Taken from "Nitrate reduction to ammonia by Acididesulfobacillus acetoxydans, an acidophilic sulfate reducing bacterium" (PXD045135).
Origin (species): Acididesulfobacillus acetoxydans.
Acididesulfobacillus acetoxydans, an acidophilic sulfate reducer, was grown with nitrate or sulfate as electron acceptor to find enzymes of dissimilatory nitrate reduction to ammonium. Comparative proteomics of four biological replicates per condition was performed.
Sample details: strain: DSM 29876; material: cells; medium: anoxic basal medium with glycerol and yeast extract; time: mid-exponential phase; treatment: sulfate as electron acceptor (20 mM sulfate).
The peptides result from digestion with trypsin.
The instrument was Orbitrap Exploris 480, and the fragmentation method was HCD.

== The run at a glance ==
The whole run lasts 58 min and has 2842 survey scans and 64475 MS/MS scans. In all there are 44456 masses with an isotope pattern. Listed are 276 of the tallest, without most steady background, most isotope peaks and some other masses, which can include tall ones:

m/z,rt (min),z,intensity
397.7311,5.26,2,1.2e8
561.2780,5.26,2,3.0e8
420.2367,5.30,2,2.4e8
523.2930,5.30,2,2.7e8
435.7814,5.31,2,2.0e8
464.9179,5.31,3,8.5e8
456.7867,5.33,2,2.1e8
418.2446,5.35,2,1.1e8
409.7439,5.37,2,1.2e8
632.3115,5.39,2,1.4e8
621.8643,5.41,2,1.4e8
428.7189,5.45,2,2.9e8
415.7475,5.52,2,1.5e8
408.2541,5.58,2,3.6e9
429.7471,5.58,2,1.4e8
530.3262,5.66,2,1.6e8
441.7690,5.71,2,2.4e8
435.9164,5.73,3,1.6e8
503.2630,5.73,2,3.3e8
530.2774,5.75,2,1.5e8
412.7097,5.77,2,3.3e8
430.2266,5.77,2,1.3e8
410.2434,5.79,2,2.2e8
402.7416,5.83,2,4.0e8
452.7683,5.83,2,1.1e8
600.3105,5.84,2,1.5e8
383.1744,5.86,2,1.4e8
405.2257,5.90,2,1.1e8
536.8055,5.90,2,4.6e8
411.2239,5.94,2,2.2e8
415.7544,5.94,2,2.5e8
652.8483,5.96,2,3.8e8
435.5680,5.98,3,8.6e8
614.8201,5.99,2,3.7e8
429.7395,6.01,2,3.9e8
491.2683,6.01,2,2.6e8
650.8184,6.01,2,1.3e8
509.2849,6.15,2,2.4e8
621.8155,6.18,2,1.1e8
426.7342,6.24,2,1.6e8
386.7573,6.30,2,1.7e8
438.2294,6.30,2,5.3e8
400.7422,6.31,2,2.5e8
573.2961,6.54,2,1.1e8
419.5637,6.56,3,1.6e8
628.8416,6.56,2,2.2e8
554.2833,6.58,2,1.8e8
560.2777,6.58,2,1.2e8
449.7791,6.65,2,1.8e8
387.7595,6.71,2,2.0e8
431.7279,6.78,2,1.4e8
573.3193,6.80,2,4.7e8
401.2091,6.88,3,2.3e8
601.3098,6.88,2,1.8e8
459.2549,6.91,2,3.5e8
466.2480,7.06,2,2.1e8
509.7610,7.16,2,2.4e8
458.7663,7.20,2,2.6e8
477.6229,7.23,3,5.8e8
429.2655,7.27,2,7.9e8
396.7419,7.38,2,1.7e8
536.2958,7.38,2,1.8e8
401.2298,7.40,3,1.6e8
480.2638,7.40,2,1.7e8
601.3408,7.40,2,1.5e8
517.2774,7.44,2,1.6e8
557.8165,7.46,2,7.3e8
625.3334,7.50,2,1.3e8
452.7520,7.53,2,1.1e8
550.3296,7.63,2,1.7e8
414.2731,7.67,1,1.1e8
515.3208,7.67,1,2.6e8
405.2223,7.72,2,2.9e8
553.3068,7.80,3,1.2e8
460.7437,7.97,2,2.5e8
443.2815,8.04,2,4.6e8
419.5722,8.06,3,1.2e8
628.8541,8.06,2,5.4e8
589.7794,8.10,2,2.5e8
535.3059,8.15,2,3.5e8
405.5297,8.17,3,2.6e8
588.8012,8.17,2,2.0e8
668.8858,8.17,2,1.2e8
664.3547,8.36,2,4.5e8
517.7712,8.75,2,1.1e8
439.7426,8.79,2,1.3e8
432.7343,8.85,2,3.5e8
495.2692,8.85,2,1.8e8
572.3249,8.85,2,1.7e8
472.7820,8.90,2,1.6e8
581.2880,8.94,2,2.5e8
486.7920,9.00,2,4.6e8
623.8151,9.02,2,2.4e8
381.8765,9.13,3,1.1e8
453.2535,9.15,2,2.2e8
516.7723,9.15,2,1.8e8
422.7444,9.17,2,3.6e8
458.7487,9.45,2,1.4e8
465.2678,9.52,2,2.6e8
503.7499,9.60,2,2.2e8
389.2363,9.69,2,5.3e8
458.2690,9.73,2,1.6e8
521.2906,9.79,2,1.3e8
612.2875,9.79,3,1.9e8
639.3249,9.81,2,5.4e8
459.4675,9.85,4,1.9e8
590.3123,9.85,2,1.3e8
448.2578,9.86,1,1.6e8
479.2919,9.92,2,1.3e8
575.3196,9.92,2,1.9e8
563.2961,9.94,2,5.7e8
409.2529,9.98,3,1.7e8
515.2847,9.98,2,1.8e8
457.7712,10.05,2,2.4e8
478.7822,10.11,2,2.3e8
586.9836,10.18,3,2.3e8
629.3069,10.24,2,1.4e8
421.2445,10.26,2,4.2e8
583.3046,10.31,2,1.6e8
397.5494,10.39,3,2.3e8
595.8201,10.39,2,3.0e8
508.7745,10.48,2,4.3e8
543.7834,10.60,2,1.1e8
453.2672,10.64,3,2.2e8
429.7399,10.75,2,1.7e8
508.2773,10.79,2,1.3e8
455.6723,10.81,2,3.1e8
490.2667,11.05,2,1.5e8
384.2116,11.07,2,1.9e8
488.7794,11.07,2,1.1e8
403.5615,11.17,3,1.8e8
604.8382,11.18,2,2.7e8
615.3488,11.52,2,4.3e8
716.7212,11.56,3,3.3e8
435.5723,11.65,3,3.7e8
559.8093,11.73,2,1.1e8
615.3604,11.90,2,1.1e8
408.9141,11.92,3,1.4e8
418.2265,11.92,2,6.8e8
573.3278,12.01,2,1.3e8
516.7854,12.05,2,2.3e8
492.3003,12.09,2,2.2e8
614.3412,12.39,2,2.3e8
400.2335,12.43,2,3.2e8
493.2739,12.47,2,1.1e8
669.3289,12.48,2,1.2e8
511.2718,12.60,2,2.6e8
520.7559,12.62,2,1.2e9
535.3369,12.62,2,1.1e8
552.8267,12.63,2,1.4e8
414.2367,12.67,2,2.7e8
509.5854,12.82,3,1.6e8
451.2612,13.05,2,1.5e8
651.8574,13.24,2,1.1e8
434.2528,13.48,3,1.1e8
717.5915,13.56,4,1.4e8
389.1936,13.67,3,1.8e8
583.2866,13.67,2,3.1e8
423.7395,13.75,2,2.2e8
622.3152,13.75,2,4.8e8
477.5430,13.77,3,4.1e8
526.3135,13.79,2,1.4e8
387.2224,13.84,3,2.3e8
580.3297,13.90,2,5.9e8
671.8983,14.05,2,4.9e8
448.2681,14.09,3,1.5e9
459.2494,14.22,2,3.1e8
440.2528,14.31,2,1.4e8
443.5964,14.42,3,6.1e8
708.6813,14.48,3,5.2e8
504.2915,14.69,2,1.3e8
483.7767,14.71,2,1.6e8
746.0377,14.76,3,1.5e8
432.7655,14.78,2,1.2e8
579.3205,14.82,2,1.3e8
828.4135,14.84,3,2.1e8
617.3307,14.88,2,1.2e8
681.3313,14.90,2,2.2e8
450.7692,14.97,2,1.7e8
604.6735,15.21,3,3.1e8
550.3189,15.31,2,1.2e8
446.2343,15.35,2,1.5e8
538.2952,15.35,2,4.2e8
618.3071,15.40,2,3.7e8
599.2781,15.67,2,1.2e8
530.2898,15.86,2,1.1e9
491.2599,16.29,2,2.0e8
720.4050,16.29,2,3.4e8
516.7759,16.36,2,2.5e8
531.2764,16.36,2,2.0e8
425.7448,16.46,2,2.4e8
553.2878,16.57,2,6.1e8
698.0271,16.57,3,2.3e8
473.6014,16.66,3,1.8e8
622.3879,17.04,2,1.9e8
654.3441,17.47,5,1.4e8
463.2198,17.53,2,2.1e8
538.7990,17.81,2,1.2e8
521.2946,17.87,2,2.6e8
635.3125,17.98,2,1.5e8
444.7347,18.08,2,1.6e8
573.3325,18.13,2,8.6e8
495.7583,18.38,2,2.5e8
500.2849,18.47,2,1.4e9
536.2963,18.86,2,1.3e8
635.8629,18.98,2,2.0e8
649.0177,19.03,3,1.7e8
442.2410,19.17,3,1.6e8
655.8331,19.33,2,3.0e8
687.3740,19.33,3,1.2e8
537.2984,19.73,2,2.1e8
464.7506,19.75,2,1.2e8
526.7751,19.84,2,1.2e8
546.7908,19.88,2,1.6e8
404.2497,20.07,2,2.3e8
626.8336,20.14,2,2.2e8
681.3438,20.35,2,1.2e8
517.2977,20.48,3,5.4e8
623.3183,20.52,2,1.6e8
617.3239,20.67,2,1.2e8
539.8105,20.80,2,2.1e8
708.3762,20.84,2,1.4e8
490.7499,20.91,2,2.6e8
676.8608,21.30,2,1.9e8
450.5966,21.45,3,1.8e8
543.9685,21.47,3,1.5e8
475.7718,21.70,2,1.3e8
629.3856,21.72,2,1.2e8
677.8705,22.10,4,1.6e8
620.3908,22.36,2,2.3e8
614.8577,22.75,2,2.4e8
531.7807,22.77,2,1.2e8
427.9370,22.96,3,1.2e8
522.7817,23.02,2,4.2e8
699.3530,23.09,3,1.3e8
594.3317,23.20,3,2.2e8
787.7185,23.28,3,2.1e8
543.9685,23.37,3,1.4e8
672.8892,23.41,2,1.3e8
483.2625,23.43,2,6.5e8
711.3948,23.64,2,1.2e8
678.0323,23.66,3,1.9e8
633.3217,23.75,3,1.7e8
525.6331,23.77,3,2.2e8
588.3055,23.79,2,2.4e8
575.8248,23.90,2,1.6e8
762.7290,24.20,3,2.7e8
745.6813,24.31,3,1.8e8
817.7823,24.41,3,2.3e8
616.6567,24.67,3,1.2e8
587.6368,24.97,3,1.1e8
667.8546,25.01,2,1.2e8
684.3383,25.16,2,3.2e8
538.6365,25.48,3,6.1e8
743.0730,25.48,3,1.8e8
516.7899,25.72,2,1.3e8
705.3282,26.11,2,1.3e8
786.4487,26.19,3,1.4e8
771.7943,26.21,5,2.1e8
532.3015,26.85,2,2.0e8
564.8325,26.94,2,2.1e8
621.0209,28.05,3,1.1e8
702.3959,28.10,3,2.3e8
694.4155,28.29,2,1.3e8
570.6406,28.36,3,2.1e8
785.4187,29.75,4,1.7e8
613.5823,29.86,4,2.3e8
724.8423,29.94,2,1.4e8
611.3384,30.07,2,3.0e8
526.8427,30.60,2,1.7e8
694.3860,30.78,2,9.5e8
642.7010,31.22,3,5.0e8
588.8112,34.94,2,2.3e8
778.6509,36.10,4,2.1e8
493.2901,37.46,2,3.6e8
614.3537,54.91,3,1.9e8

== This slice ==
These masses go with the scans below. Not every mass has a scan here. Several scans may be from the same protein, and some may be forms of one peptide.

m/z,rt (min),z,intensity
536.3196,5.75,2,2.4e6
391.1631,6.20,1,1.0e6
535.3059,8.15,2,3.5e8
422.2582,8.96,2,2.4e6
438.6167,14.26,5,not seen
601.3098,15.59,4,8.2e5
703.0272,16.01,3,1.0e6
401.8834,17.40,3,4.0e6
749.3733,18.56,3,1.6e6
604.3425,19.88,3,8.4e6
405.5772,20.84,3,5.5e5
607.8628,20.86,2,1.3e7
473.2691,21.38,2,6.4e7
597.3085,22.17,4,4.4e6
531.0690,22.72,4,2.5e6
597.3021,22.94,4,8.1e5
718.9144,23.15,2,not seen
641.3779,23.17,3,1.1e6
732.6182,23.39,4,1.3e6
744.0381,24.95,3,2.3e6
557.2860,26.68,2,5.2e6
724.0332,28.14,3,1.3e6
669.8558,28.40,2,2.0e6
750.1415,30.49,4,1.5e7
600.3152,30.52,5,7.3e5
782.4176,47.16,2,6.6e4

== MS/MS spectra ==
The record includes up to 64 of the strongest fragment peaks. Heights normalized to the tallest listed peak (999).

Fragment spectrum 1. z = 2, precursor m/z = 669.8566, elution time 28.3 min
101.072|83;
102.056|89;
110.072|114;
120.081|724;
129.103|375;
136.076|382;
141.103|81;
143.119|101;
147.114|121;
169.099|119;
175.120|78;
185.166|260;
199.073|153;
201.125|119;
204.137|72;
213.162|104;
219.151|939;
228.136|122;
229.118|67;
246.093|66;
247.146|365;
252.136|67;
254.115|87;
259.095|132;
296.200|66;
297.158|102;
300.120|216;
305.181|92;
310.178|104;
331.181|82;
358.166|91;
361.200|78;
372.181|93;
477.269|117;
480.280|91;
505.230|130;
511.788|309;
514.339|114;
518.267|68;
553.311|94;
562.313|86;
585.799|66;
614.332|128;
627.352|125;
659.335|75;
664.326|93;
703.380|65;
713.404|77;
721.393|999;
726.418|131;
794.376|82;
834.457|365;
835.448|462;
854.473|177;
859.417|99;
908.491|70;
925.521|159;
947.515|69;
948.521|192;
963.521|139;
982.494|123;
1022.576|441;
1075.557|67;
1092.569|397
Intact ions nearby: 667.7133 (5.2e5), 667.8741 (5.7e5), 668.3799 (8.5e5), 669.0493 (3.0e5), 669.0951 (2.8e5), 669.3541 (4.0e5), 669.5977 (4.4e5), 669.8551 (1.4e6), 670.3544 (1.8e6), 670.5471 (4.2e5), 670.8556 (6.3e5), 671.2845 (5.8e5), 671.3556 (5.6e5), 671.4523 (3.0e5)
Matched peaks: 147.11 [y1 +K], 204.14 [y2 +G], 305.18 [y3 +T], 477.27 [y5 +TA], 721.39 [y7 +PF], 361.20 [y7^2], 963.52 [y9 +EL], 1092.57 [y10 +E], 247.15 [b2 +FV], 505.23 [b4 +EE], 129.10 [y1-H2O], 703.38 [y7-H2O], 219.15 [a2], 201.13 [internal VE-CO], 229.12 [internal VE], 259.10 [internal EE], 358.17 [internal VEE], 372.18 [internal EEL], 518.27 [internal PFTAT], 102.06 [immonium E], 120.08 [immonium F]
Likeliest peptide: FVEELPFTATGK
Est. probability: 0.99
Lower-ranked matches: none
From: AMP-dependent synthetase/ligase (DEACI_2642, A0A8S0W8Q8)
Probable co-eluting peptide: DTTPAQVFAVYK [z=2] - 310.18 [y2], 627.35 [y5], 726.42 [y6], 925.52 [y8], 1022.58 [y9]

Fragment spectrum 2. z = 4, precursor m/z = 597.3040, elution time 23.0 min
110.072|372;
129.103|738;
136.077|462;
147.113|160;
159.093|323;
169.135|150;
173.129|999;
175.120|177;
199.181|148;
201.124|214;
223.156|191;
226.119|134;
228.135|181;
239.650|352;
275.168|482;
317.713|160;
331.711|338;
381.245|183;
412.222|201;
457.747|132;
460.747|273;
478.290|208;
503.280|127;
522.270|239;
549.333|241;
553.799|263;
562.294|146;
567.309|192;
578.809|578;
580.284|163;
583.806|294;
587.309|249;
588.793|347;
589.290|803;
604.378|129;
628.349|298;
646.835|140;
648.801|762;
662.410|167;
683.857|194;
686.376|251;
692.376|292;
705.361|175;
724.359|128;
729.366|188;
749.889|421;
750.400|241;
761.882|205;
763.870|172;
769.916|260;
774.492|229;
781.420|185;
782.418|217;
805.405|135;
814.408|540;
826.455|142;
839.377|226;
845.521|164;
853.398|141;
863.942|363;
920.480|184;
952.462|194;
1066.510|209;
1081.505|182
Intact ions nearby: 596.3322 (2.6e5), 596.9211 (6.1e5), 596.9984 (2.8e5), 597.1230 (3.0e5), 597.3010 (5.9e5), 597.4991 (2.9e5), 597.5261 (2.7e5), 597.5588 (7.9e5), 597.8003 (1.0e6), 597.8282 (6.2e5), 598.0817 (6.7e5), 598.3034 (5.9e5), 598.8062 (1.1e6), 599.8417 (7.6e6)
Matched peaks: 175.12 [y1 +R], 604.38 [y5], 774.49 [y7 +GL], 845.52 [y8 +A], 587.31 [y16^3], 729.37 [y21^3], 201.12 [b2 +SL], 920.48 [y17-NH3^2], 173.13 [a2], 110.07 [immonium H]
Likeliest peptide: SLGSANPHNMVNATM(+15.99)AGLTSLKR
Est. probability: 0.60
Lower-ranked matches: SLGSANPHNM(+15.99)VNATMAGLTSLKR (0.30)
From: Small ribosomal subunit protein uS5 (rpsE, A0A8S0W1Z3)

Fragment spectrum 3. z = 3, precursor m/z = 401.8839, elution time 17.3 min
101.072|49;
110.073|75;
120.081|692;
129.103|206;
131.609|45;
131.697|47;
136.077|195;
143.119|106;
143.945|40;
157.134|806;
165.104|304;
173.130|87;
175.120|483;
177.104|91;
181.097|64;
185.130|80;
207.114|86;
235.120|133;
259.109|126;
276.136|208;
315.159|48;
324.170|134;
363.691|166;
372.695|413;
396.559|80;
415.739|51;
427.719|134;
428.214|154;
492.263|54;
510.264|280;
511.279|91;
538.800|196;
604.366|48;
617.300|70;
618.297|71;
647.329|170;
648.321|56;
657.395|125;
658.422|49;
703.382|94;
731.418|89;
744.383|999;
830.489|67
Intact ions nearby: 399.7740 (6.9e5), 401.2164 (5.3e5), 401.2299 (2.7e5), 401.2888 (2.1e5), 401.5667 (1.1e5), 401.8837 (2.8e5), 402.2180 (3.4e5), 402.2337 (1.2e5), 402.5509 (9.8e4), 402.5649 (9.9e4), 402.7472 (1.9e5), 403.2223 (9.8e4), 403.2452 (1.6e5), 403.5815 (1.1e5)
Matched peaks: 175.12 [y1 +R], 647.33 [y5], 324.17 [y5^2], 744.38 [y6 +P], 372.70 [y6^2], 185.13 [b2 +AI], 492.26 [y4-H2O], 363.69 [y6-H2O^2], 427.72 [y7-H2O^2], 428.21 [y7-NH3^2], 157.13 [a2], 235.12 [internal PH], 276.14 [internal FQ], 101.07 [immonium Q], 110.07 [immonium H], 120.08 [immonium F]
Likeliest peptide: AIFQPHTFSR
Est. probability: 0.99
Lower-ranked matches: none
From: UDP-N-acetylmuramate--L-alanine ligase (murC, A0A8S0W226)

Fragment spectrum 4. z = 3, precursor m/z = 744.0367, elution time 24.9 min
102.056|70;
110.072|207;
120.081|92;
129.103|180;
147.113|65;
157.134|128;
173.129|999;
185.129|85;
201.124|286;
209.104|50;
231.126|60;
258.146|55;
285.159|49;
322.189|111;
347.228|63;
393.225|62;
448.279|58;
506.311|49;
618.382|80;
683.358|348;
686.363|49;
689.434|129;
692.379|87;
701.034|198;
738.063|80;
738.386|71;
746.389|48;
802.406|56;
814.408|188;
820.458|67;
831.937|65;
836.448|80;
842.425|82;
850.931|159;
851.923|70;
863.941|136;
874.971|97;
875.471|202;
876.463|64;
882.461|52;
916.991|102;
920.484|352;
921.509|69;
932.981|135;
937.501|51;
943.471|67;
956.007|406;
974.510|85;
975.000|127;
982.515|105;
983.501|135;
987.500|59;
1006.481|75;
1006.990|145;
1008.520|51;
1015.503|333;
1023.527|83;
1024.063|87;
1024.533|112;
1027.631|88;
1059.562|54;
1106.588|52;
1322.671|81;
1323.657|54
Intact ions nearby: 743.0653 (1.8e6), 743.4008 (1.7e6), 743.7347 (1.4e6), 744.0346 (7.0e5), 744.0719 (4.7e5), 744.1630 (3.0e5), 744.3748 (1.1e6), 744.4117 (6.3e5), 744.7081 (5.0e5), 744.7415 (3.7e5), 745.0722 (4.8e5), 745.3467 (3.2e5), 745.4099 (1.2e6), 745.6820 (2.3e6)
Matched peaks: 147.11 [y1 +K], 347.23 [y3 +SL], 448.28 [y4 +T], 618.38 [y6 +GL], 820.46 [y8 +MA], 921.51 [y9 +T], 1106.59 [y11 +NA], 802.41 [y15^2], 850.93 [y16^2 +P], 943.47 [y18^2 +AN], 1015.50 [y20^2 +GS], 201.12 [b2 +SL], 258.15 [b3 +G], 129.10 [y1-H2O], 842.43 [y16-NH3^2], 983.50 [y20-CH4SO^2], 1006.48 [y20-H2O^2], 1006.99 [y20-NH3^2], 173.13 [a2], 285.16 [internal VNA], 110.07 [immonium H]
Likeliest peptide: SLGSANPHNM(+15.99)VNATMAGLTSLK
Est. probability: 0.90
Lower-ranked matches: none
From: Small ribosomal subunit protein uS5 (rpsE, A0A8S0W1Z3)

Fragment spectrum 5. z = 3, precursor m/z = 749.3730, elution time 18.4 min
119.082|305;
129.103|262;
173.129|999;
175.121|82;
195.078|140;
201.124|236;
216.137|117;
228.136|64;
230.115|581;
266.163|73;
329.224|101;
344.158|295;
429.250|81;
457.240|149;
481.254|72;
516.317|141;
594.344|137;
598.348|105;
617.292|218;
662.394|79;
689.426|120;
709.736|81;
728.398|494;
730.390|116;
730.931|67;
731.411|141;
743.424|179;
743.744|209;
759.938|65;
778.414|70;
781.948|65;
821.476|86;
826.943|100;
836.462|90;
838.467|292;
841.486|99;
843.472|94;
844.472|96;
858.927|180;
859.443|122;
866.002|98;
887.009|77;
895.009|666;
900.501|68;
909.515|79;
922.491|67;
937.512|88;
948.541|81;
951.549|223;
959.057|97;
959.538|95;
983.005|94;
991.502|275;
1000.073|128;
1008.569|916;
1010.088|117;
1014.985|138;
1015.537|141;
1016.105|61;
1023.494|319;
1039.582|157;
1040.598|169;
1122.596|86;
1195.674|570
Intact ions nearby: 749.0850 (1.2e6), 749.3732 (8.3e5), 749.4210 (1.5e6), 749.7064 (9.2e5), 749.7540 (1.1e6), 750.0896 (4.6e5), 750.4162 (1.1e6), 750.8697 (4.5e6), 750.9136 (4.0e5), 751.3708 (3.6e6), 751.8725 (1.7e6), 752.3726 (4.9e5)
Against scan 4, this peptide measures about 16.01 Da heavier. Recurring here: that scan's b2. Moved by the same mass, divided by the ion's charge: scan 4's y8 to 836.46, y9 to 937.51, y11 to 1122.60, y16^2 to 858.93, y20^2 to 1023.49.
Matched peaks: 689.43 [y7], 836.46 [y8 +M(+15.99)], 937.51 [y9 +T], 1122.60 [y11 +NA], 858.93 [y16^2], 1023.49 [y20^2], 201.12 [b2 +SL], 129.10 [y1-H2O], 329.22 [y3-H2O], 991.50 [y10-NH3], 1014.99 [y20-NH3^2], 173.13 [a2]
Likeliest peptide: SLGSANPHNM(+15.99)VNATM(+15.99)AGLTSLK
Est. probability: 0.90
Lower-ranked matches: none
From: Small ribosomal subunit protein uS5 (rpsE, A0A8S0W1Z3)
Probable co-eluting peptide: TQNIINTHKPEKLPDEVLR [z=3] - 175.12 [y1], 230.12 [b2], 344.16 [b3], 516.32 [y4], 728.40 [y6], 841.49 [y7], 1195.67 [y10]

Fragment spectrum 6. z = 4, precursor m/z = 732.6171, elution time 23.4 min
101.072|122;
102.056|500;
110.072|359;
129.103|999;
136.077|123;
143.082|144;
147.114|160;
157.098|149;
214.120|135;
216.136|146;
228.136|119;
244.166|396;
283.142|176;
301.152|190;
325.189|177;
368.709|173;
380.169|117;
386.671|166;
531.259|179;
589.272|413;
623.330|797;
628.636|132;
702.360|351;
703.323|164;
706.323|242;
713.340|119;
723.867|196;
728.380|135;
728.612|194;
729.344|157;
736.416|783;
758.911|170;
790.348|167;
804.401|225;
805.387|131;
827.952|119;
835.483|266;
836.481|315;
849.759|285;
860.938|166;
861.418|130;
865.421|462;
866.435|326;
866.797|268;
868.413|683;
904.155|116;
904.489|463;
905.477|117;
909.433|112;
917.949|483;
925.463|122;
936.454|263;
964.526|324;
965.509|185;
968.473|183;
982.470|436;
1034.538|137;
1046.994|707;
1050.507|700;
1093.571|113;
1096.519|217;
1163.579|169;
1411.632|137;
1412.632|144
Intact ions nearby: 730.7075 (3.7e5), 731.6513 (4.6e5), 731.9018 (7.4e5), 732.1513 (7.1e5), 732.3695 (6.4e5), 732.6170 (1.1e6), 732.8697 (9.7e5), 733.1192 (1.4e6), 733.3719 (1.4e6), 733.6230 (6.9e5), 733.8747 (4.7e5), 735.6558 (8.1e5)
Matched peaks: 147.11 [y1 +K], 244.17 [y2 +P], 623.33 [y5 +NQH], 736.42 [y6 +L], 368.71 [y6^2], 835.48 [y7 +V], 964.53 [y8 +E], 1093.57 [y9 +E], 758.91 [y13^2], 589.27 [b5], 790.35 [b7 +NS], 1411.63 [b13], 706.32 [b13^2], 868.41 [b16^2 +PVQ], 917.95 [b17^2 +V], 982.47 [b18^2 +E], 1046.99 [b19^2 +E], 1096.52 [b20^2 +V], 849.76 [b23^3 +LNQ], 129.10 [y1-H2O], 386.67 [b7-H2O^2], 909.43 [b17-NH3^2], 216.14 [a2], 228.14 [internal NI], 325.19 [internal PVQ], 380.17 [internal NQH], 101.07 [immonium Q], 102.06 [immonium E], 110.07 [immonium H], 1412.63 [b13+i]
Likeliest peptide: KDDMVNSAGENIHPVQVEEVLNQHPK
Est. probability: 0.90
Lower-ranked matches: none
From: AMP-dependent synthetase/ligase (DEACI_2642, A0A8S0W8Q8)
Probable co-eluting peptide: AAASINAYLNGENR [z=2] - 143.08 [b2], 214.12 [b3], 301.15 [b4], 702.36 [y6], 865.42 [y7], 936.45 [y8], 1050.51 [y9]

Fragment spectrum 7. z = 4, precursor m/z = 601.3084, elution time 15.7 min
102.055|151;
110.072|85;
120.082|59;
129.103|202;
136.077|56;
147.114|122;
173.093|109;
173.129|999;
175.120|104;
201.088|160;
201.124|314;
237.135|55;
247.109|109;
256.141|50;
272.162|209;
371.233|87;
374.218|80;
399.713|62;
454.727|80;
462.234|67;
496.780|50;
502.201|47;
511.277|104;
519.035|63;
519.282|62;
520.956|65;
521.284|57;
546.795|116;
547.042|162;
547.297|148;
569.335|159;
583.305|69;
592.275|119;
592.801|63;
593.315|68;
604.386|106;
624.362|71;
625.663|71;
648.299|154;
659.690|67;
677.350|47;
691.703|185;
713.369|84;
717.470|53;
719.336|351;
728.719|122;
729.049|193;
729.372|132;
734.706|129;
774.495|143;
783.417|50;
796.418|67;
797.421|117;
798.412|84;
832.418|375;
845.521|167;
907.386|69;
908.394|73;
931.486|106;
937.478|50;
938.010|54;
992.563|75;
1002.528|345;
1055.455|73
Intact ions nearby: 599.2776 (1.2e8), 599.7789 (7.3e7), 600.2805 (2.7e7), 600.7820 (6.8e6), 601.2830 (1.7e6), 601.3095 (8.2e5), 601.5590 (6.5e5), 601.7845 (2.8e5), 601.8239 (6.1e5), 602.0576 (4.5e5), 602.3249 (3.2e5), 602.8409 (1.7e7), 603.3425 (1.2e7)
Against scan 5, the neutral mass is about 156.11 Da heavier. Shared peaks include scan 5's b2. Moved by the same mass: that scan's y7 to 845.52 (y8 here), y8 to 992.56 (y9 here).
Matched peaks: 175.12 [y1 +R], 604.39 [y5], 717.47 [y6 +L], 774.50 [y7 +G], 845.52 [y8 +A], 992.56 [y9 +M(+15.99)], 496.78 [y9^2], 547.30 [y10^2 +T], 734.71 [y21^3], 201.12 [b2 +SL], 173.13 [a2], 272.16 [internal GLT], 110.07 [immonium H]
Likeliest peptide: SLGSANPHNM(+15.99)VNATM(+15.99)AGLTSLKR
Est. probability: 0.90
Lower-ranked matches: none
From: Small ribosomal subunit protein uS5 (rpsE, A0A8S0W1Z3)

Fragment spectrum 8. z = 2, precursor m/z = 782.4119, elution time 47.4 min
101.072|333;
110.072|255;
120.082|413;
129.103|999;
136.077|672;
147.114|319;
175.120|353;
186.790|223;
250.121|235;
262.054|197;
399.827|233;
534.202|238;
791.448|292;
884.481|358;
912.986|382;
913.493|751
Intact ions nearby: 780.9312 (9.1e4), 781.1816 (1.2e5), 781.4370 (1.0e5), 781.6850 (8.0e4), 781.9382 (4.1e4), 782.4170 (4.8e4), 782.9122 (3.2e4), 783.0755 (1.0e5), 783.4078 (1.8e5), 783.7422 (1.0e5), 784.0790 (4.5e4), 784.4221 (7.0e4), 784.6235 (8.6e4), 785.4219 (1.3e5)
Matched peaks: no ion series assigned
Likeliest peptide: none found

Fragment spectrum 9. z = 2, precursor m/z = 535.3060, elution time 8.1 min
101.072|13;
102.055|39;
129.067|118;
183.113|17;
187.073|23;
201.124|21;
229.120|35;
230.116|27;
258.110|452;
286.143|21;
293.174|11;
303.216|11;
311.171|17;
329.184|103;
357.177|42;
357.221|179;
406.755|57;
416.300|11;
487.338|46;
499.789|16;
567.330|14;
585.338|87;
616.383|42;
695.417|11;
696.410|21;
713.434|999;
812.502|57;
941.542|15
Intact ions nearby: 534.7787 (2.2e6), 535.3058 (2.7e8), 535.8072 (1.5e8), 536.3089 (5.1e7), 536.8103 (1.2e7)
Matched peaks: 303.22 [y2 +RK], 416.30 [y3 +I], 487.34 [y4 +A], 616.38 [y5 +E], 713.43 [y6 +P], 357.22 [y6^2], 812.50 [y7 +V], 406.76 [y7^2], 941.54 [y8 +E], 499.79 [y9^2 +G], 129.07 [b2 +AG], 258.11 [b3 +E], 357.18 [b4 +V], 695.42 [y6-H2O], 696.41 [y6-NH3], 101.07 [a2], 230.12 [a3], 329.18 [a4], 187.07 [internal GE], 201.12 [internal EV-CO], 229.12 [internal EV], 286.14 [internal GEV], 567.33 [internal PEAIR], 102.06 [immonium E]
Likeliest peptide: AGEVPEAIRK
Est. probability: 0.99
Lower-ranked matches: none
From: Small ribosomal subunit protein uS5 (rpsE, A0A8S0W1Z3)

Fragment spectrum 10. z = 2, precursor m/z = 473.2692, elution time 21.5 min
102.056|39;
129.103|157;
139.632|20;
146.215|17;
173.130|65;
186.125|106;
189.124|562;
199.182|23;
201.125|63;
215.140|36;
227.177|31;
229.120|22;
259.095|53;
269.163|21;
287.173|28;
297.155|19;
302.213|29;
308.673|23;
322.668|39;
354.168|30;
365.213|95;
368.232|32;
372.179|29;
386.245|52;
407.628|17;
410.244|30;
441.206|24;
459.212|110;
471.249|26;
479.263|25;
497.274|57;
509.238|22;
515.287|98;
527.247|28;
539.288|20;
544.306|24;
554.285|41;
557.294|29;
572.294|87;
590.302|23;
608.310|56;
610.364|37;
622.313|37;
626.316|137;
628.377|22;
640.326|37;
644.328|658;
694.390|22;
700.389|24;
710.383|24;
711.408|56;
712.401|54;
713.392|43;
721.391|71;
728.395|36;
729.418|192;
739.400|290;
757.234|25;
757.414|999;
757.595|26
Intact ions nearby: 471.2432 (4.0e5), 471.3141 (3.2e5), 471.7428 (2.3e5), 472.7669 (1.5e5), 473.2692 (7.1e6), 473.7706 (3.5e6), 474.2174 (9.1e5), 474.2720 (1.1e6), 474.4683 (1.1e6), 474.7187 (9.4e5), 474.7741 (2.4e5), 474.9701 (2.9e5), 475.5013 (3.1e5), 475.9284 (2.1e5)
Matched peaks: 189.12 [y2 +LG], 186.13 [b2 +GK], 287.17 [b3 +T], 386.25 [b4 +V], 515.29 [b5 +E], 644.33 [b6 +E], 322.67 [b6^2], 757.41 [b7 +I], 269.16 [b3-H2O], 368.23 [b4-H2O], 497.27 [b5-H2O], 626.32 [b6-H2O], 739.40 [b7-H2O], 729.42 [a7], 173.13 [internal TV-CO], 199.18 [internal IL-CO], 201.13 [internal TV], 227.18 [internal IL], 229.12 [internal VE], 259.10 [internal EE], 354.17 [internal EEI-H2O], 372.18 [internal EEI], 459.21 [internal TVEE], 471.25 [internal VEEI], 102.06 [immonium E]
Likeliest peptide: GKTVEEILG
Est. probability: 0.99
Lower-ranked matches: none
From: Small ribosomal subunit protein uS5 (rpsE, A0A8S0W1Z3)

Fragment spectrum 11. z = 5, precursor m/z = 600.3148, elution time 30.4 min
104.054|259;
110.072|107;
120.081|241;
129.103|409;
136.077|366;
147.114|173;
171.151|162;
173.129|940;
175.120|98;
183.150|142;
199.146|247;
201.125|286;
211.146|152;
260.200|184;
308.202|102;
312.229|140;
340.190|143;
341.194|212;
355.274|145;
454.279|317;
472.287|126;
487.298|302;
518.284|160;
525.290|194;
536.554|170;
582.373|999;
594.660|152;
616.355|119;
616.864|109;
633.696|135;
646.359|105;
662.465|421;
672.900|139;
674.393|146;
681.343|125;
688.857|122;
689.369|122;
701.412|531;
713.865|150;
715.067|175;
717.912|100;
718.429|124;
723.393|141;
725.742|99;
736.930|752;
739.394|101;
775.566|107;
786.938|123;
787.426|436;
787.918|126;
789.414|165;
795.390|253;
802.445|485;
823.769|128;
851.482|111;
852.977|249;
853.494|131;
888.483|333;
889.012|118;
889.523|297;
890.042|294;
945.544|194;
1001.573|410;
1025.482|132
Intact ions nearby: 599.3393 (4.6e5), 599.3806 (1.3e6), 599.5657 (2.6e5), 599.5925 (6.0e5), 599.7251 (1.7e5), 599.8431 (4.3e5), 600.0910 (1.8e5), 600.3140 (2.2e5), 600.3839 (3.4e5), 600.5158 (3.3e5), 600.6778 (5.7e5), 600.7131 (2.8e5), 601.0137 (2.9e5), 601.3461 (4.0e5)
Matched peaks: 147.11 [y1 +K], 802.45 [y7], 616.36 [y11^2], 672.90 [y12^2 +L], 701.41 [y13^2 +G], 736.93 [y14^2 +A], 852.98 [y16^2 +TM], 201.13 [b2 +SL], 129.10 [y1-H2O], 173.13 [a2], 104.05 [immonium M], 110.07 [immonium H]
Likeliest peptide: SLGSANPHNMVNATMAGLTSLKRAEEVAK
Est. probability: 0.90
Lower-ranked matches: none
From: Small ribosomal subunit protein uS5 (rpsE, A0A8S0W1Z3)
Probable co-eluting peptide: KLLPPIITENYGQWK [z=3] - 355.27 [b3], 662.47 [b6], 681.34 [y5], 1025.48 [y8]

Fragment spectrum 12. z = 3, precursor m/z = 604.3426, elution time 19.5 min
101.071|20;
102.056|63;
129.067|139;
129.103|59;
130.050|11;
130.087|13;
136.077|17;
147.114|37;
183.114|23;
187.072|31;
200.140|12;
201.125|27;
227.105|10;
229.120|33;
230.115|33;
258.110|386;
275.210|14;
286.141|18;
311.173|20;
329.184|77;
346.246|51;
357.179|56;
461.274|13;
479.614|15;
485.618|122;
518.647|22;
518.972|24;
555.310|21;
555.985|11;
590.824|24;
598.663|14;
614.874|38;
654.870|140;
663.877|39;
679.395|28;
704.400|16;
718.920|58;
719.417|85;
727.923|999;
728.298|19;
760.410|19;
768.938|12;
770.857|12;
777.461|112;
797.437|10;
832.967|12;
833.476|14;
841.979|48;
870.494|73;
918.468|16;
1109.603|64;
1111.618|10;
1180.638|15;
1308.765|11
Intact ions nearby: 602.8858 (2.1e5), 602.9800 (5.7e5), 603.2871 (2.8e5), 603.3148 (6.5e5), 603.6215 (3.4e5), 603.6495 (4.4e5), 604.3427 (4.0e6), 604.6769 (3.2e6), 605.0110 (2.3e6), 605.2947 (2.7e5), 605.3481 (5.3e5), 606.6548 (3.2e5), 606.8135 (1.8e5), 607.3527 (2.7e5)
Compared with scan 9, this peptide measures about 741.41 Da heavier. Recurring here: scan 9's b2, b3 and b4. Shifted by that mass, divided by the ion's charge: scan 9's y6^2 to 727.92 (y13^2 here), y7^2 to 777.46 (y14^2 here), y9^2 to 870.49 (y16^2 here).
Matched peaks: 147.11 [y1 +K], 275.21 [y2 +K], 346.25 [y3 +A], 461.27 [y4 +D], 614.87 [y11^2], 679.40 [y12^2 +E], 727.92 [y13^2 +P], 777.46 [y14^2 +V], 841.98 [y15^2 +E], 870.49 [y16^2 +G], 129.07 [b2 +AG], 258.11 [b3 +E], 357.18 [b4 +V], 129.10 [y1-H2O], 130.09 [y1-NH3], 718.92 [y13-H2O^2], 719.42 [y13-NH3^2], 768.94 [y14-NH3^2], 101.07 [a2], 230.12 [a3], 329.18 [a4], 598.66 [parent-NH3^3], 187.07 [internal GE], 200.14 [internal AK], 201.13 [internal EV-CO], 227.11 [internal PE], 229.12 [internal EV], 286.14 [internal GEV], 102.06 [immonium E]
Likeliest peptide: AGEVPEAIRKGIEDAKK
Est. probability: 0.99
Lower-ranked matches: none
From: Small ribosomal subunit protein uS5 (rpsE, A0A8S0W1Z3)

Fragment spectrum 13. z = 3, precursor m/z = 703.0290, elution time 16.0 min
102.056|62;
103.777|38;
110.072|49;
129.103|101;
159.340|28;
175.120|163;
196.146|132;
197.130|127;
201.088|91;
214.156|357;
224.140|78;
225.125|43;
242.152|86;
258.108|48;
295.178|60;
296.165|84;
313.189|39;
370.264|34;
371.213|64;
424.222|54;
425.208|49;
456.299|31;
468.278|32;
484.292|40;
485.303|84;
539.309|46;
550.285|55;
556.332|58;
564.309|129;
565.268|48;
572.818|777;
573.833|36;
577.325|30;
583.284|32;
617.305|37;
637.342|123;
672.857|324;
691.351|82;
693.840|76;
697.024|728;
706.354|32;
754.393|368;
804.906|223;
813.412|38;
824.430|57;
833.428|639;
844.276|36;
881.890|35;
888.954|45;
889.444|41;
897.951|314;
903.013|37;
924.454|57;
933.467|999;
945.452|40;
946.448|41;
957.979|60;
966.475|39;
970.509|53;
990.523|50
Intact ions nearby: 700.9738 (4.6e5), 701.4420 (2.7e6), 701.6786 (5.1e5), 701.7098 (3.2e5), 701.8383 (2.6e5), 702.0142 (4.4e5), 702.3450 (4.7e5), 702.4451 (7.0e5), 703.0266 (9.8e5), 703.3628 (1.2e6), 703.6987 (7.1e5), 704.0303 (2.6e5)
Matched peaks: 175.12 [y1 +R], 572.82 [y10^2], 637.34 [y11^2 +E], 672.86 [y12^2 +A], 754.39 [y13^2 +Y], 804.91 [y14^2 +T], 833.43 [y15^2 +G], 897.95 [y16^2 +E], 933.47 [y17^2 +A], 242.15 [b2 +QI], 313.19 [b3 +A], 564.31 [y10-NH3^2], 824.43 [y15-H2O^2], 888.95 [y16-H2O^2], 889.44 [y16-NH3^2], 924.45 [y17-H2O^2], 224.14 [b2-H2O], 225.13 [b2-NH3], 295.18 [b3-H2O], 296.17 [b3-NH3], 424.22 [b4-H2O], 425.21 [b4-NH3], 583.28 [b6-NH3], 957.98 [b18-H2O^2], 214.16 [a2], 697.02 [parent-H2O^3], 201.09 [internal AE], 258.11 [internal AEG], 102.06 [immonium E]
Likeliest peptide: QIAEGTYAEPPFGRESAKR
Est. probability: 0.99
Lower-ranked matches: none
From: Peptidase S54, rhomboid domain protein (DEACI_2549, A0A8S0W8K4)

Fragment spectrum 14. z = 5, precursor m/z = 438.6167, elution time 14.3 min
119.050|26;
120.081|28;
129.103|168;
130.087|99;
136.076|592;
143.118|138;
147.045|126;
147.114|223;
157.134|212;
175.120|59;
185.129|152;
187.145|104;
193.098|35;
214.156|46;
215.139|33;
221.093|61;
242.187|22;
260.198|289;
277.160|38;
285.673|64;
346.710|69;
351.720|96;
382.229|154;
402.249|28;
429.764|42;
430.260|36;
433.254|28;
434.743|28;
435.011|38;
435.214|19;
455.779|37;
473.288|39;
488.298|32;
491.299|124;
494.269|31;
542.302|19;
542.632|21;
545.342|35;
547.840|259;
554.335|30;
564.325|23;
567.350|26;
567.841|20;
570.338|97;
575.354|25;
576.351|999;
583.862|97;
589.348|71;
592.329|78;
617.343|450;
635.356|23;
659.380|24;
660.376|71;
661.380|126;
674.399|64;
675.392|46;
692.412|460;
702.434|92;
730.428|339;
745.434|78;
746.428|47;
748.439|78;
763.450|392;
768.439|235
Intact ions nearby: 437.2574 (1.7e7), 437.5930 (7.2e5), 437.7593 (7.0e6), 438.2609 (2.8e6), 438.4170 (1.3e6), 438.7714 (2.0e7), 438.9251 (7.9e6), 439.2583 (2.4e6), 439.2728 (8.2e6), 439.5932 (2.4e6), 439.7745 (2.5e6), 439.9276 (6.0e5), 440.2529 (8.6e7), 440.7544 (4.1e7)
Matched peaks: no ion series assigned
Likeliest peptide: unassigned

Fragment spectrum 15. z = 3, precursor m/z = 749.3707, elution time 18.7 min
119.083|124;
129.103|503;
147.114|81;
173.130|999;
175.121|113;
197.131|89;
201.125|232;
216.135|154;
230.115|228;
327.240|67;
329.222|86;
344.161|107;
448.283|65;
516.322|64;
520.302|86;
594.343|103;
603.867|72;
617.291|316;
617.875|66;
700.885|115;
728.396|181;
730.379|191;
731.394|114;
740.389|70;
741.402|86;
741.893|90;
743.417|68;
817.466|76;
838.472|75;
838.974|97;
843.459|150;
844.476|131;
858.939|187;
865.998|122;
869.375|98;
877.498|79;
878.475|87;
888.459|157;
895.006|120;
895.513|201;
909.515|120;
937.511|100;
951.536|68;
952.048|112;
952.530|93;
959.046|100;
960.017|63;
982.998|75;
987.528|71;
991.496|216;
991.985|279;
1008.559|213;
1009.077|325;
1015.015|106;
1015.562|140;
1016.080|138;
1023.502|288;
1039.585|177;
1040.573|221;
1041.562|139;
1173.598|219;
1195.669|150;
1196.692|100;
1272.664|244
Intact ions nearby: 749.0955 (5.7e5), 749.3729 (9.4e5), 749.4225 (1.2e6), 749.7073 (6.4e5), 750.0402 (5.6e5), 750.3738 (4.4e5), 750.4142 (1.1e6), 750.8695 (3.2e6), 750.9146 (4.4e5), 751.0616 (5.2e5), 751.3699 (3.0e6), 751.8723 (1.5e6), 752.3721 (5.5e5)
Same precursor as scan 5 and at about the same time. The peaks in common include that scan's b2, y9, y16^2 and y20^2.
Matched peaks: 147.11 [y1 +K], 448.28 [y4 +TSL], 937.51 [y9], 1008.56 [y10 +A], 858.94 [y16^2], 1023.50 [y20^2], 201.13 [b2 +SL], 129.10 [y1-H2O], 329.22 [y3-H2O], 216.14 [y4-NH3^2], 991.50 [y10-NH3], 173.13 [a2]
Likeliest peptide: SLGSANPHNM(+15.99)VNATM(+15.99)AGLTSLK
Est. probability: 0.90
Lower-ranked matches: none
From: Small ribosomal subunit protein uS5 (rpsE, A0A8S0W1Z3)

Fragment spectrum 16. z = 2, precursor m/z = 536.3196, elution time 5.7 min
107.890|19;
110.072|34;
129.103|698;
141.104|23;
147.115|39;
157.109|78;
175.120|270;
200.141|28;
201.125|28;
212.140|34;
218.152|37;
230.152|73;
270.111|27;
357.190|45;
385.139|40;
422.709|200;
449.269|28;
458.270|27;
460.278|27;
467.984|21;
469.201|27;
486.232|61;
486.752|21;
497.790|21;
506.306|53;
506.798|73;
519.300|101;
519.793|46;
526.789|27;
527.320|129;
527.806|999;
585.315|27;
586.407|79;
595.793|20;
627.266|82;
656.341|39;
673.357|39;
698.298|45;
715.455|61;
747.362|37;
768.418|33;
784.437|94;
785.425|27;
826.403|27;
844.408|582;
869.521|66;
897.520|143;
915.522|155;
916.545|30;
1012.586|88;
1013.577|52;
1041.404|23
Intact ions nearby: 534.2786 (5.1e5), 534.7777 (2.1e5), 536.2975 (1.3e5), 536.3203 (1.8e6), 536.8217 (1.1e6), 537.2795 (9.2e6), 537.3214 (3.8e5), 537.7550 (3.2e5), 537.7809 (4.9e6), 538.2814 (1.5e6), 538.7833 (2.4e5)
Matched peaks: 175.12 [y1 +R], 586.41 [y5], 715.46 [y6 +E], 458.27 [y8^2 +AE], 357.19 [b3 +RAE], 486.23 [b4 +E], 656.34 [b6 +VA], 784.44 [b7 +K], 897.52 [b8 +L], 449.27 [b8^2], 157.11 [y1-H2O], 869.52 [a8], 527.32 [parent-H2O^2], 527.81 [parent-NH3^2], 200.14 [internal AK]
Likeliest peptide: RAEEVAKLR
Est. probability: 0.99
Lower-ranked matches: none
From: Small ribosomal subunit protein uS5 (rpsE, A0A8S0W1Z3)

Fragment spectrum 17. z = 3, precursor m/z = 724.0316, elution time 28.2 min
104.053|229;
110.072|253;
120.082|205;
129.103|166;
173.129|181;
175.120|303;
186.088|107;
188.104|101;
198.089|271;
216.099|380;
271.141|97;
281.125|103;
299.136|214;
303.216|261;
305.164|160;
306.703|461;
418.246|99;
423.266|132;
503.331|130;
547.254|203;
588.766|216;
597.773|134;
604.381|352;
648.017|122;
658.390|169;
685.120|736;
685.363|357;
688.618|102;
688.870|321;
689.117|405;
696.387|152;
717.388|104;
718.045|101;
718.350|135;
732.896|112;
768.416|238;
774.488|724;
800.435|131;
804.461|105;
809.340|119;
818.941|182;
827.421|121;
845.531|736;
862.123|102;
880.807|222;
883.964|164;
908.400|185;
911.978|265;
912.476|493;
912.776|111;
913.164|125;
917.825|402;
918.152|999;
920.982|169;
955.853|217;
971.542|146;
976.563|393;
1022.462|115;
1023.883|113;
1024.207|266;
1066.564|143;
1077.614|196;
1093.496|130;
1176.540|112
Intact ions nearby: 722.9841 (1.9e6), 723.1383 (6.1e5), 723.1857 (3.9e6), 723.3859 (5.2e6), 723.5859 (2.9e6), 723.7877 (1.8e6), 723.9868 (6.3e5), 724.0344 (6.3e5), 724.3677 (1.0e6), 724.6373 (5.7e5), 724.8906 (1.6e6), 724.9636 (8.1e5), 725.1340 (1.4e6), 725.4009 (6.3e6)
Compared with scan 7, this peptide measures about 232.13 Da lighter. Recurring here: scan 7's y1, y5, y7 and y8.
Matched peaks: 175.12 [y1 +R], 303.22 [y2 +K], 503.33 [y4 +SL], 604.38 [y5 +T], 774.49 [y7 +GL], 845.53 [y8 +A], 423.27 [y8^2], 976.56 [y9 +M], 1077.61 [y10 +T], 920.98 [y17^2], 216.10 [b3 +GSA], 809.34 [b8], 908.40 [b9 +V], 1022.46 [b10 +N], 1093.50 [b11 +A], 547.25 [b11^2], 597.77 [b12^2 +T], 911.98 [y17-H2O^2], 912.48 [y17-NH3^2], 198.09 [b3-H2O], 1176.54 [b12-H2O], 588.77 [b12-H2O^2], 188.10 [a3], 718.05 [parent-H2O^3], 718.35 [parent-NH3^3], 186.09 [internal AN], 104.05 [immonium M], 110.07 [immonium H]
Likeliest peptide: GSANPHNMVNATMAGLTSLKR
Est. probability: 0.90
Lower-ranked matches: none
From: Small ribosomal subunit protein uS5 (rpsE, A0A8S0W1Z3)

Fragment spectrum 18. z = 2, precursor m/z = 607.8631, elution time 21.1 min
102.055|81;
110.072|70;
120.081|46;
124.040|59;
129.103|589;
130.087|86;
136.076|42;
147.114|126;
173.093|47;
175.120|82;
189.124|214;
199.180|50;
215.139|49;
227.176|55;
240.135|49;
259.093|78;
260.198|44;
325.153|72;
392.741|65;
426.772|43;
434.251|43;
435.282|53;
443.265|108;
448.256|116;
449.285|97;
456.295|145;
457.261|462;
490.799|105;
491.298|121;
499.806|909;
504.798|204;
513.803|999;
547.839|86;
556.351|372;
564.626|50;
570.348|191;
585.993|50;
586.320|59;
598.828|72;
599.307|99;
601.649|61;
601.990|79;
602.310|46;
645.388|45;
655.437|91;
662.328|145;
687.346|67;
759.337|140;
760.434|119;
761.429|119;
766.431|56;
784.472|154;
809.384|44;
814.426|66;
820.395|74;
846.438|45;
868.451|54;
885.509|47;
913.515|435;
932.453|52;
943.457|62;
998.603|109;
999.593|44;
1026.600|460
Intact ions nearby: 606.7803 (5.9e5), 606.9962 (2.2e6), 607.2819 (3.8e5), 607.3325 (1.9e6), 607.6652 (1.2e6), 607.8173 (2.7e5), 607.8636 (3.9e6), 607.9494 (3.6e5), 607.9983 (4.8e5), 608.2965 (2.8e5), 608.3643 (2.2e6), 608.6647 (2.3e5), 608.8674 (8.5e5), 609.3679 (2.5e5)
Against scan 10, this peptide measures about 269.19 Da heavier. The peaks in common include scan 10's y2. Moved by the same mass, divided by the ion's charge: scan 10's b5 to 784.47 (b7 here), b6 to 913.52 (b8 here), b6^2 to 457.26 (b8^2 here), b7 to 1026.60 (b9 here).
Matched peaks: 189.12 [y2 +LG], 784.47 [b7], 392.74 [b7^2], 913.52 [b8 +E], 457.26 [b8^2], 1026.60 [b9 +I], 513.80 [b9^2], 570.35 [b10^2 +L], 448.26 [b8-H2O^2], 504.80 [b9-H2O^2], 998.60 [a9], 199.18 [internal IL-CO], 227.18 [internal IL], 259.09 [internal EE], 102.06 [immonium E]
Likeliest peptide: LRGKTVEEILG
Est. probability: 0.99
Lower-ranked matches: none
From: Small ribosomal subunit protein uS5 (rpsE, A0A8S0W1Z3)

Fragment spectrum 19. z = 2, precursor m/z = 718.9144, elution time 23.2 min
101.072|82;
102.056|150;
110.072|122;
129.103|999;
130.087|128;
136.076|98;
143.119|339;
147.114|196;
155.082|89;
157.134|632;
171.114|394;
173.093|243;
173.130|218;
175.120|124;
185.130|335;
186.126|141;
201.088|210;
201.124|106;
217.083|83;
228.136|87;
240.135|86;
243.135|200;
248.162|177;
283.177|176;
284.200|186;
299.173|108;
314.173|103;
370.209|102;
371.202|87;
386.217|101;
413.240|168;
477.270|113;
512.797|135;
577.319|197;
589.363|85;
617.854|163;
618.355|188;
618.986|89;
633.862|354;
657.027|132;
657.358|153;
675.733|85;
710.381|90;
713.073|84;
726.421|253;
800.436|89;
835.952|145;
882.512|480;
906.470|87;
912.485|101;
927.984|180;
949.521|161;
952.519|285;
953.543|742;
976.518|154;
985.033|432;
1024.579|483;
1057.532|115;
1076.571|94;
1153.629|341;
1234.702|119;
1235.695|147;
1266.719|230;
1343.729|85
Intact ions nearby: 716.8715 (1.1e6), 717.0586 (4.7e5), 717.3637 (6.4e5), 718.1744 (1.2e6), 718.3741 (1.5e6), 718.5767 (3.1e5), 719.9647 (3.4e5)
Matched peaks: 147.11 [y1 +K], 248.16 [y2 +T], 589.36 [y5 +DIL], 726.42 [y6 +H], 882.51 [y8 +GV], 953.54 [y9 +A], 477.27 [y9^2], 1024.58 [y10 +A], 512.80 [y10^2], 1153.63 [y11 +E], 577.32 [y11^2], 1266.72 [y12 +L], 633.86 [y12^2], 171.11 [b2 +AV], 284.20 [b3 +L], 413.24 [b4 +E], 1076.57 [b11], 129.10 [y1-H2O], 130.09 [y1-NH3], 143.12 [a2], 173.09 [internal EA-CO], 201.09 [internal EA], 228.14 [internal AGV], 243.14 [internal LE], 299.17 [internal AAGV], 314.17 [internal LEA], 102.06 [immonium E], 110.07 [immonium H]
Likeliest peptide: AVLEAAGVHDILTK
Est. probability: 0.99
Lower-ranked matches: none
From: Small ribosomal subunit protein uS5 (rpsE, A0A8S0W1Z3)

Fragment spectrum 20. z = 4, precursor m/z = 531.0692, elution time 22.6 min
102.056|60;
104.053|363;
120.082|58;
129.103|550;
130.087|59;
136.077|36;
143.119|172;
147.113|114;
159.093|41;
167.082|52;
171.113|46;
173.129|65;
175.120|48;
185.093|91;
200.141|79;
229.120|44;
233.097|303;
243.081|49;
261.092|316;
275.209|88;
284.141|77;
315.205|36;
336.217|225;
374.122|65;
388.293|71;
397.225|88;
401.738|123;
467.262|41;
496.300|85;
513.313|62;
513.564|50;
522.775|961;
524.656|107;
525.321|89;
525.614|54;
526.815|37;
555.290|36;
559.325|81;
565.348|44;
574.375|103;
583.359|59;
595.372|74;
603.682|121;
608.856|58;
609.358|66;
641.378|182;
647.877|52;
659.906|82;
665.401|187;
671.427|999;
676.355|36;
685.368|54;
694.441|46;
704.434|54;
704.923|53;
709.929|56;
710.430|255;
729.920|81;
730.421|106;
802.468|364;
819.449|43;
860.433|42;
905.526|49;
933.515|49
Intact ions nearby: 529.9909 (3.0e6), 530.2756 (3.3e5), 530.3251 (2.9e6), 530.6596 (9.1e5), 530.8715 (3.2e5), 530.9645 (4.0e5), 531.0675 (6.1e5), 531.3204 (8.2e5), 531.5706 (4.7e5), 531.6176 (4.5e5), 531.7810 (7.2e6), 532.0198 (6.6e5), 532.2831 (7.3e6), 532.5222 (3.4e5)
Matched peaks: 175.12 [y1 +R], 496.30 [y4 +HIA], 595.37 [y5 +V], 694.44 [y6 +V], 526.82 [y9^2 +TEK], 583.36 [y10^2 +L], 647.88 [y11^2 +E], 603.68 [y16^3], 641.38 [y17^3 +I], 200.14 [b2 +AK], 102.06 [immonium E]
Likeliest peptide: AKIDASKLELTEKVVHIAR
Est. probability: 0.90
Lower-ranked matches: none
From: Small ribosomal subunit protein uS5 (rpsE, A0A8S0W1Z3)
Probable co-eluting peptide: EMMPWLKK [z=2] - 147.11 [y1], 261.09 [b2], 275.21 [y2], 388.29 [y3], 574.38 [y4], 671.43 [y5], 802.47 [y6], 933.52 [y7]

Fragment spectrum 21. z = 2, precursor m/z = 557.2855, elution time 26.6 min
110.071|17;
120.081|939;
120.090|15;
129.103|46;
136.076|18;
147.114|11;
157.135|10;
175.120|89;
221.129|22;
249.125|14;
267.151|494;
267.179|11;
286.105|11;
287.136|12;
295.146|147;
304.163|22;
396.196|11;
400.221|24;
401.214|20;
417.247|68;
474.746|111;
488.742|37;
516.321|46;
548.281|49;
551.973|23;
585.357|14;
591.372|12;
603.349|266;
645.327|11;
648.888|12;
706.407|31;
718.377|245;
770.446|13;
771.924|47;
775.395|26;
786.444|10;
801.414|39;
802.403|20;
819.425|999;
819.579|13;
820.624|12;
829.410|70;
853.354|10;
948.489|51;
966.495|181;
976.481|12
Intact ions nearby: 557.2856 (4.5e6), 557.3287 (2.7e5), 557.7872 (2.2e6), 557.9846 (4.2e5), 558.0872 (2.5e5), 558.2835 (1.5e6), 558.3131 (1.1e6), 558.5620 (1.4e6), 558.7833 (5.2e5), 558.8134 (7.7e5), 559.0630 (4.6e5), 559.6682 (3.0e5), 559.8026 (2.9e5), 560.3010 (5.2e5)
Matched peaks: 175.12 [y1 +R], 304.16 [y2 +E], 417.25 [y3 +L], 516.32 [y4 +V], 603.35 [y5 +S], 718.38 [y6 +D], 819.43 [y7 +T], 966.50 [y8 +F], 295.15 [b2 +FF], 396.20 [b3 +T], 287.14 [y2-NH3], 400.22 [y3-NH3], 801.41 [y7-H2O], 802.40 [y7-NH3], 401.21 [y7-H2O^2], 948.49 [y8-H2O], 474.75 [y8-H2O^2], 267.15 [a2], 548.28 [parent-H2O^2], 221.13 [internal FT-CO], 249.13 [internal FT], 120.08 [immonium F]
Likeliest peptide: FFTDSVLER
Est. probability: 0.99
Lower-ranked matches: none
From: UDP-N-acetylmuramate--L-alanine ligase (murC, A0A8S0W226)

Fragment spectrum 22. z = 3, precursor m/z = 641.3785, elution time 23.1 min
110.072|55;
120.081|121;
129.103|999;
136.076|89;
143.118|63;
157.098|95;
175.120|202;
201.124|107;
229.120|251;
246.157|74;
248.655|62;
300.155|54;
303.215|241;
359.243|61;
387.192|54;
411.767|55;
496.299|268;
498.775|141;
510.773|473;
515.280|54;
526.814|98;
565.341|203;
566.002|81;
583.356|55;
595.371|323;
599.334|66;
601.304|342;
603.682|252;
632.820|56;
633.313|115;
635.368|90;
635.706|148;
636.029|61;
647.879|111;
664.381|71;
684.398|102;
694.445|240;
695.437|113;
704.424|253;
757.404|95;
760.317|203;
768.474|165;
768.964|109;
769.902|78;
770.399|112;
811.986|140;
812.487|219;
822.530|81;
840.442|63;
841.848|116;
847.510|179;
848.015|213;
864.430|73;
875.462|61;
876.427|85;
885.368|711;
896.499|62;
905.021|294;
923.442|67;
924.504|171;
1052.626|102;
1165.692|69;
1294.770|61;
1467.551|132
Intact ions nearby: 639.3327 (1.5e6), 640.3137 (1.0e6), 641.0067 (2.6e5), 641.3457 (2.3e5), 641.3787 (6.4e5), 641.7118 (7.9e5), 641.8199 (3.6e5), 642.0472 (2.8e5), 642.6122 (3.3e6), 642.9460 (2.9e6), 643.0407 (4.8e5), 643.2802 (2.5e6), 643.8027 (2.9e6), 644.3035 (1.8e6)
Compared with scan 20, the neutral mass is about 199.13 Da lighter. The peaks in common include scan 20's y1, y4, y5, y6, y9^2, y10^2, y11^2 and y16^3.
Matched peaks: 175.12 [y1 +R], 246.16 [y2 +A], 359.24 [y3 +I], 496.30 [y4 +H], 248.66 [y4^2], 595.37 [y5 +V], 694.45 [y6 +V], 822.53 [y7 +K], 411.77 [y7^2], 1052.63 [y9 +TE], 526.81 [y9^2], 1165.69 [y10 +L], 583.36 [y10^2], 1294.77 [y11 +E], 647.88 [y11^2], 704.42 [y12^2 +L], 768.47 [y13^2 +K], 811.99 [y14^2 +S], 847.51 [y15^2 +A], 565.34 [y15^3], 905.02 [y16^2 +D], 603.68 [y16^3], 229.12 [b2 +ID], 300.16 [b3 +A], 387.19 [b4 +S], 515.28 [b5 +K], 757.40 [b7 +LE], 664.38 [b12^2], 896.50 [y16-NH3^2], 201.12 [a2], 635.37 [parent-H2O^3], 635.71 [parent-NH3^3], 110.07 [immonium H], 812.49 [y14^2+i], 848.02 [y15^2+i]
Likeliest peptide: IDASKLELTEKVVHIAR
Est. probability: 0.99
Lower-ranked matches: none
From: Small ribosomal subunit protein uS5 (rpsE, A0A8S0W1Z3)

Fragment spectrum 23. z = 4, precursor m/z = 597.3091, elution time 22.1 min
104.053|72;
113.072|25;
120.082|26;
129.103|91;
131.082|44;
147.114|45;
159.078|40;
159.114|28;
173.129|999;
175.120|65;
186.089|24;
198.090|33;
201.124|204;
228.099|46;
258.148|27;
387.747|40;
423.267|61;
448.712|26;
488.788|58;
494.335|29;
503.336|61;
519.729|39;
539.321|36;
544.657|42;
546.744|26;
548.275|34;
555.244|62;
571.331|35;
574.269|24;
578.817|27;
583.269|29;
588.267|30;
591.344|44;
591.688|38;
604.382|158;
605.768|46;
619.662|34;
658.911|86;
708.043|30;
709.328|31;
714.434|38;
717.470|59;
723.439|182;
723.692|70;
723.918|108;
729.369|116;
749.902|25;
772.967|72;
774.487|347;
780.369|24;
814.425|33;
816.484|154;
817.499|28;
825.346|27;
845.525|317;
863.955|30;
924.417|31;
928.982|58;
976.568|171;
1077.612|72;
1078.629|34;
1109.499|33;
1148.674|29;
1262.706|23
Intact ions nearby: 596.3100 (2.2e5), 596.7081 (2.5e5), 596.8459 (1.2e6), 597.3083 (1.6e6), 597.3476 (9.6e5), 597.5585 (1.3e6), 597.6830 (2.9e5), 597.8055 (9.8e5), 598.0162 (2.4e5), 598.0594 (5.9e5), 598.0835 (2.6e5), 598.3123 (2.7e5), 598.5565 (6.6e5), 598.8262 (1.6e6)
Compared with scan 7, the neutral mass is about 16.00 Da lighter. Shared peaks include that scan's b2, y1, y5, y6, y7 and y8. Moved by the same mass, divided by the ion's charge: that scan's y9 to 976.57, y9^2 to 488.79, y21^3 to 729.37.
Matched peaks: 175.12 [y1 +R], 503.34 [y4 +SLK], 604.38 [y5 +T], 717.47 [y6 +L], 774.49 [y7 +G], 387.75 [y7^2], 845.53 [y8 +A], 423.27 [y8^2], 976.57 [y9 +M], 488.79 [y9^2], 1077.61 [y10 +T], 1262.71 [y12 +NA], 928.98 [y17^2], 619.66 [y17^3], 729.37 [y21^3], 201.12 [b2 +SL], 258.15 [b3 +G], 173.13 [a2], 131.08 [internal SA-CO], 159.08 [internal SA], 186.09 [internal AN], 104.05 [immonium M]
Likeliest peptide: SLGSANPHNM(+15.99)VNATMAGLTSLKR
Est. probability: 0.98
Lower-ranked matches: none
From: Small ribosomal subunit protein uS5 (rpsE, A0A8S0W1Z3)

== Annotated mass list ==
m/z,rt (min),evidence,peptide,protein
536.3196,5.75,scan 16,RAEEVAKLR,rpsE
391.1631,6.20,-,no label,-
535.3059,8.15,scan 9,AGEVPEAIRK,rpsE
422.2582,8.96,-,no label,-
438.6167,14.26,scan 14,no label,-
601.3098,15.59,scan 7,SLGSANPHNM(+15.99)VNATM(+15.99)AGLTSLKR,rpsE
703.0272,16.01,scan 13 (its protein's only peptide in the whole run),QIAEGTYAEPPFGRESAKR,"Peptidase S54, rhomboid domain protein (A0A8S0W8K4) (rests on one peptide)"
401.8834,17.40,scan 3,AIFQPHTFSR,murC
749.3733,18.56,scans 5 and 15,SLGSANPHNM(+15.99)VNATM(+15.99)AGLTSLK,rpsE
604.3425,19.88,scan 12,AGEVPEAIRKGIEDAKK,rpsE
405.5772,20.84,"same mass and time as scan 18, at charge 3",LRGKTVEEILG,rpsE
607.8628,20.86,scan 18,LRGKTVEEILG,rpsE
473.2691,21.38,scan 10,GKTVEEILG,rpsE
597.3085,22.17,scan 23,SLGSANPHNM(+15.99)VNATMAGLTSLKR,rpsE
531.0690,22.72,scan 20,AKIDASKLELTEKVVHIAR,rpsE
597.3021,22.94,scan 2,SLGSANPHNMVNATM(+15.99)AGLTSLKR (site uncertain),rpsE
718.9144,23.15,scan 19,AVLEAAGVHDILTK,rpsE
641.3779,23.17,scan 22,IDASKLELTEKVVHIAR,rpsE
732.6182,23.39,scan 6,KDDMVNSAGENIHPVQVEEVLNQHPK,AMP-dependent synthetase/ligase (A0A8S0W8Q8)
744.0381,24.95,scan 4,SLGSANPHNM(+15.99)VNATMAGLTSLK,rpsE
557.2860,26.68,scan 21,FFTDSVLER,murC
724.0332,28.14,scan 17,GSANPHNMVNATMAGLTSLKR,rpsE
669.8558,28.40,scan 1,FVEELPFTATGK,AMP-dependent synthetase/ligase (A0A8S0W8Q8)
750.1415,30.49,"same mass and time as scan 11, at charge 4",SLGSANPHNMVNATMAGLTSLKRAEEVAK,rpsE
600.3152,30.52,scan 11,SLGSANPHNMVNATMAGLTSLKRAEEVAK,rpsE
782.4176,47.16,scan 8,no label,-

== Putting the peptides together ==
- Scans 1 and 6: 2 peptides of AMP-dependent synthetase/ligase (DEACI_2642, A0A8S0W8Q8). These scans cover residues 442-467 and 522-533 of its 555 residues.
- Scans 2, 4, 5, 7, 9, 10, 11, 12, 15, 16, 17, 18, 19, 20, 22 and 23: 12 peptides of Small ribosomal subunit protein uS5 (rpsE, A0A8S0W1Z3). These scans cover residues 2-20, 53-69 and 113-166 of its 166 residues.
- Scans 3 and 21: 2 peptides of UDP-N-acetylmuramate--L-alanine ligase (murC, A0A8S0W226). These scans cover residues 51-59 and 361-370 of its 461 residues.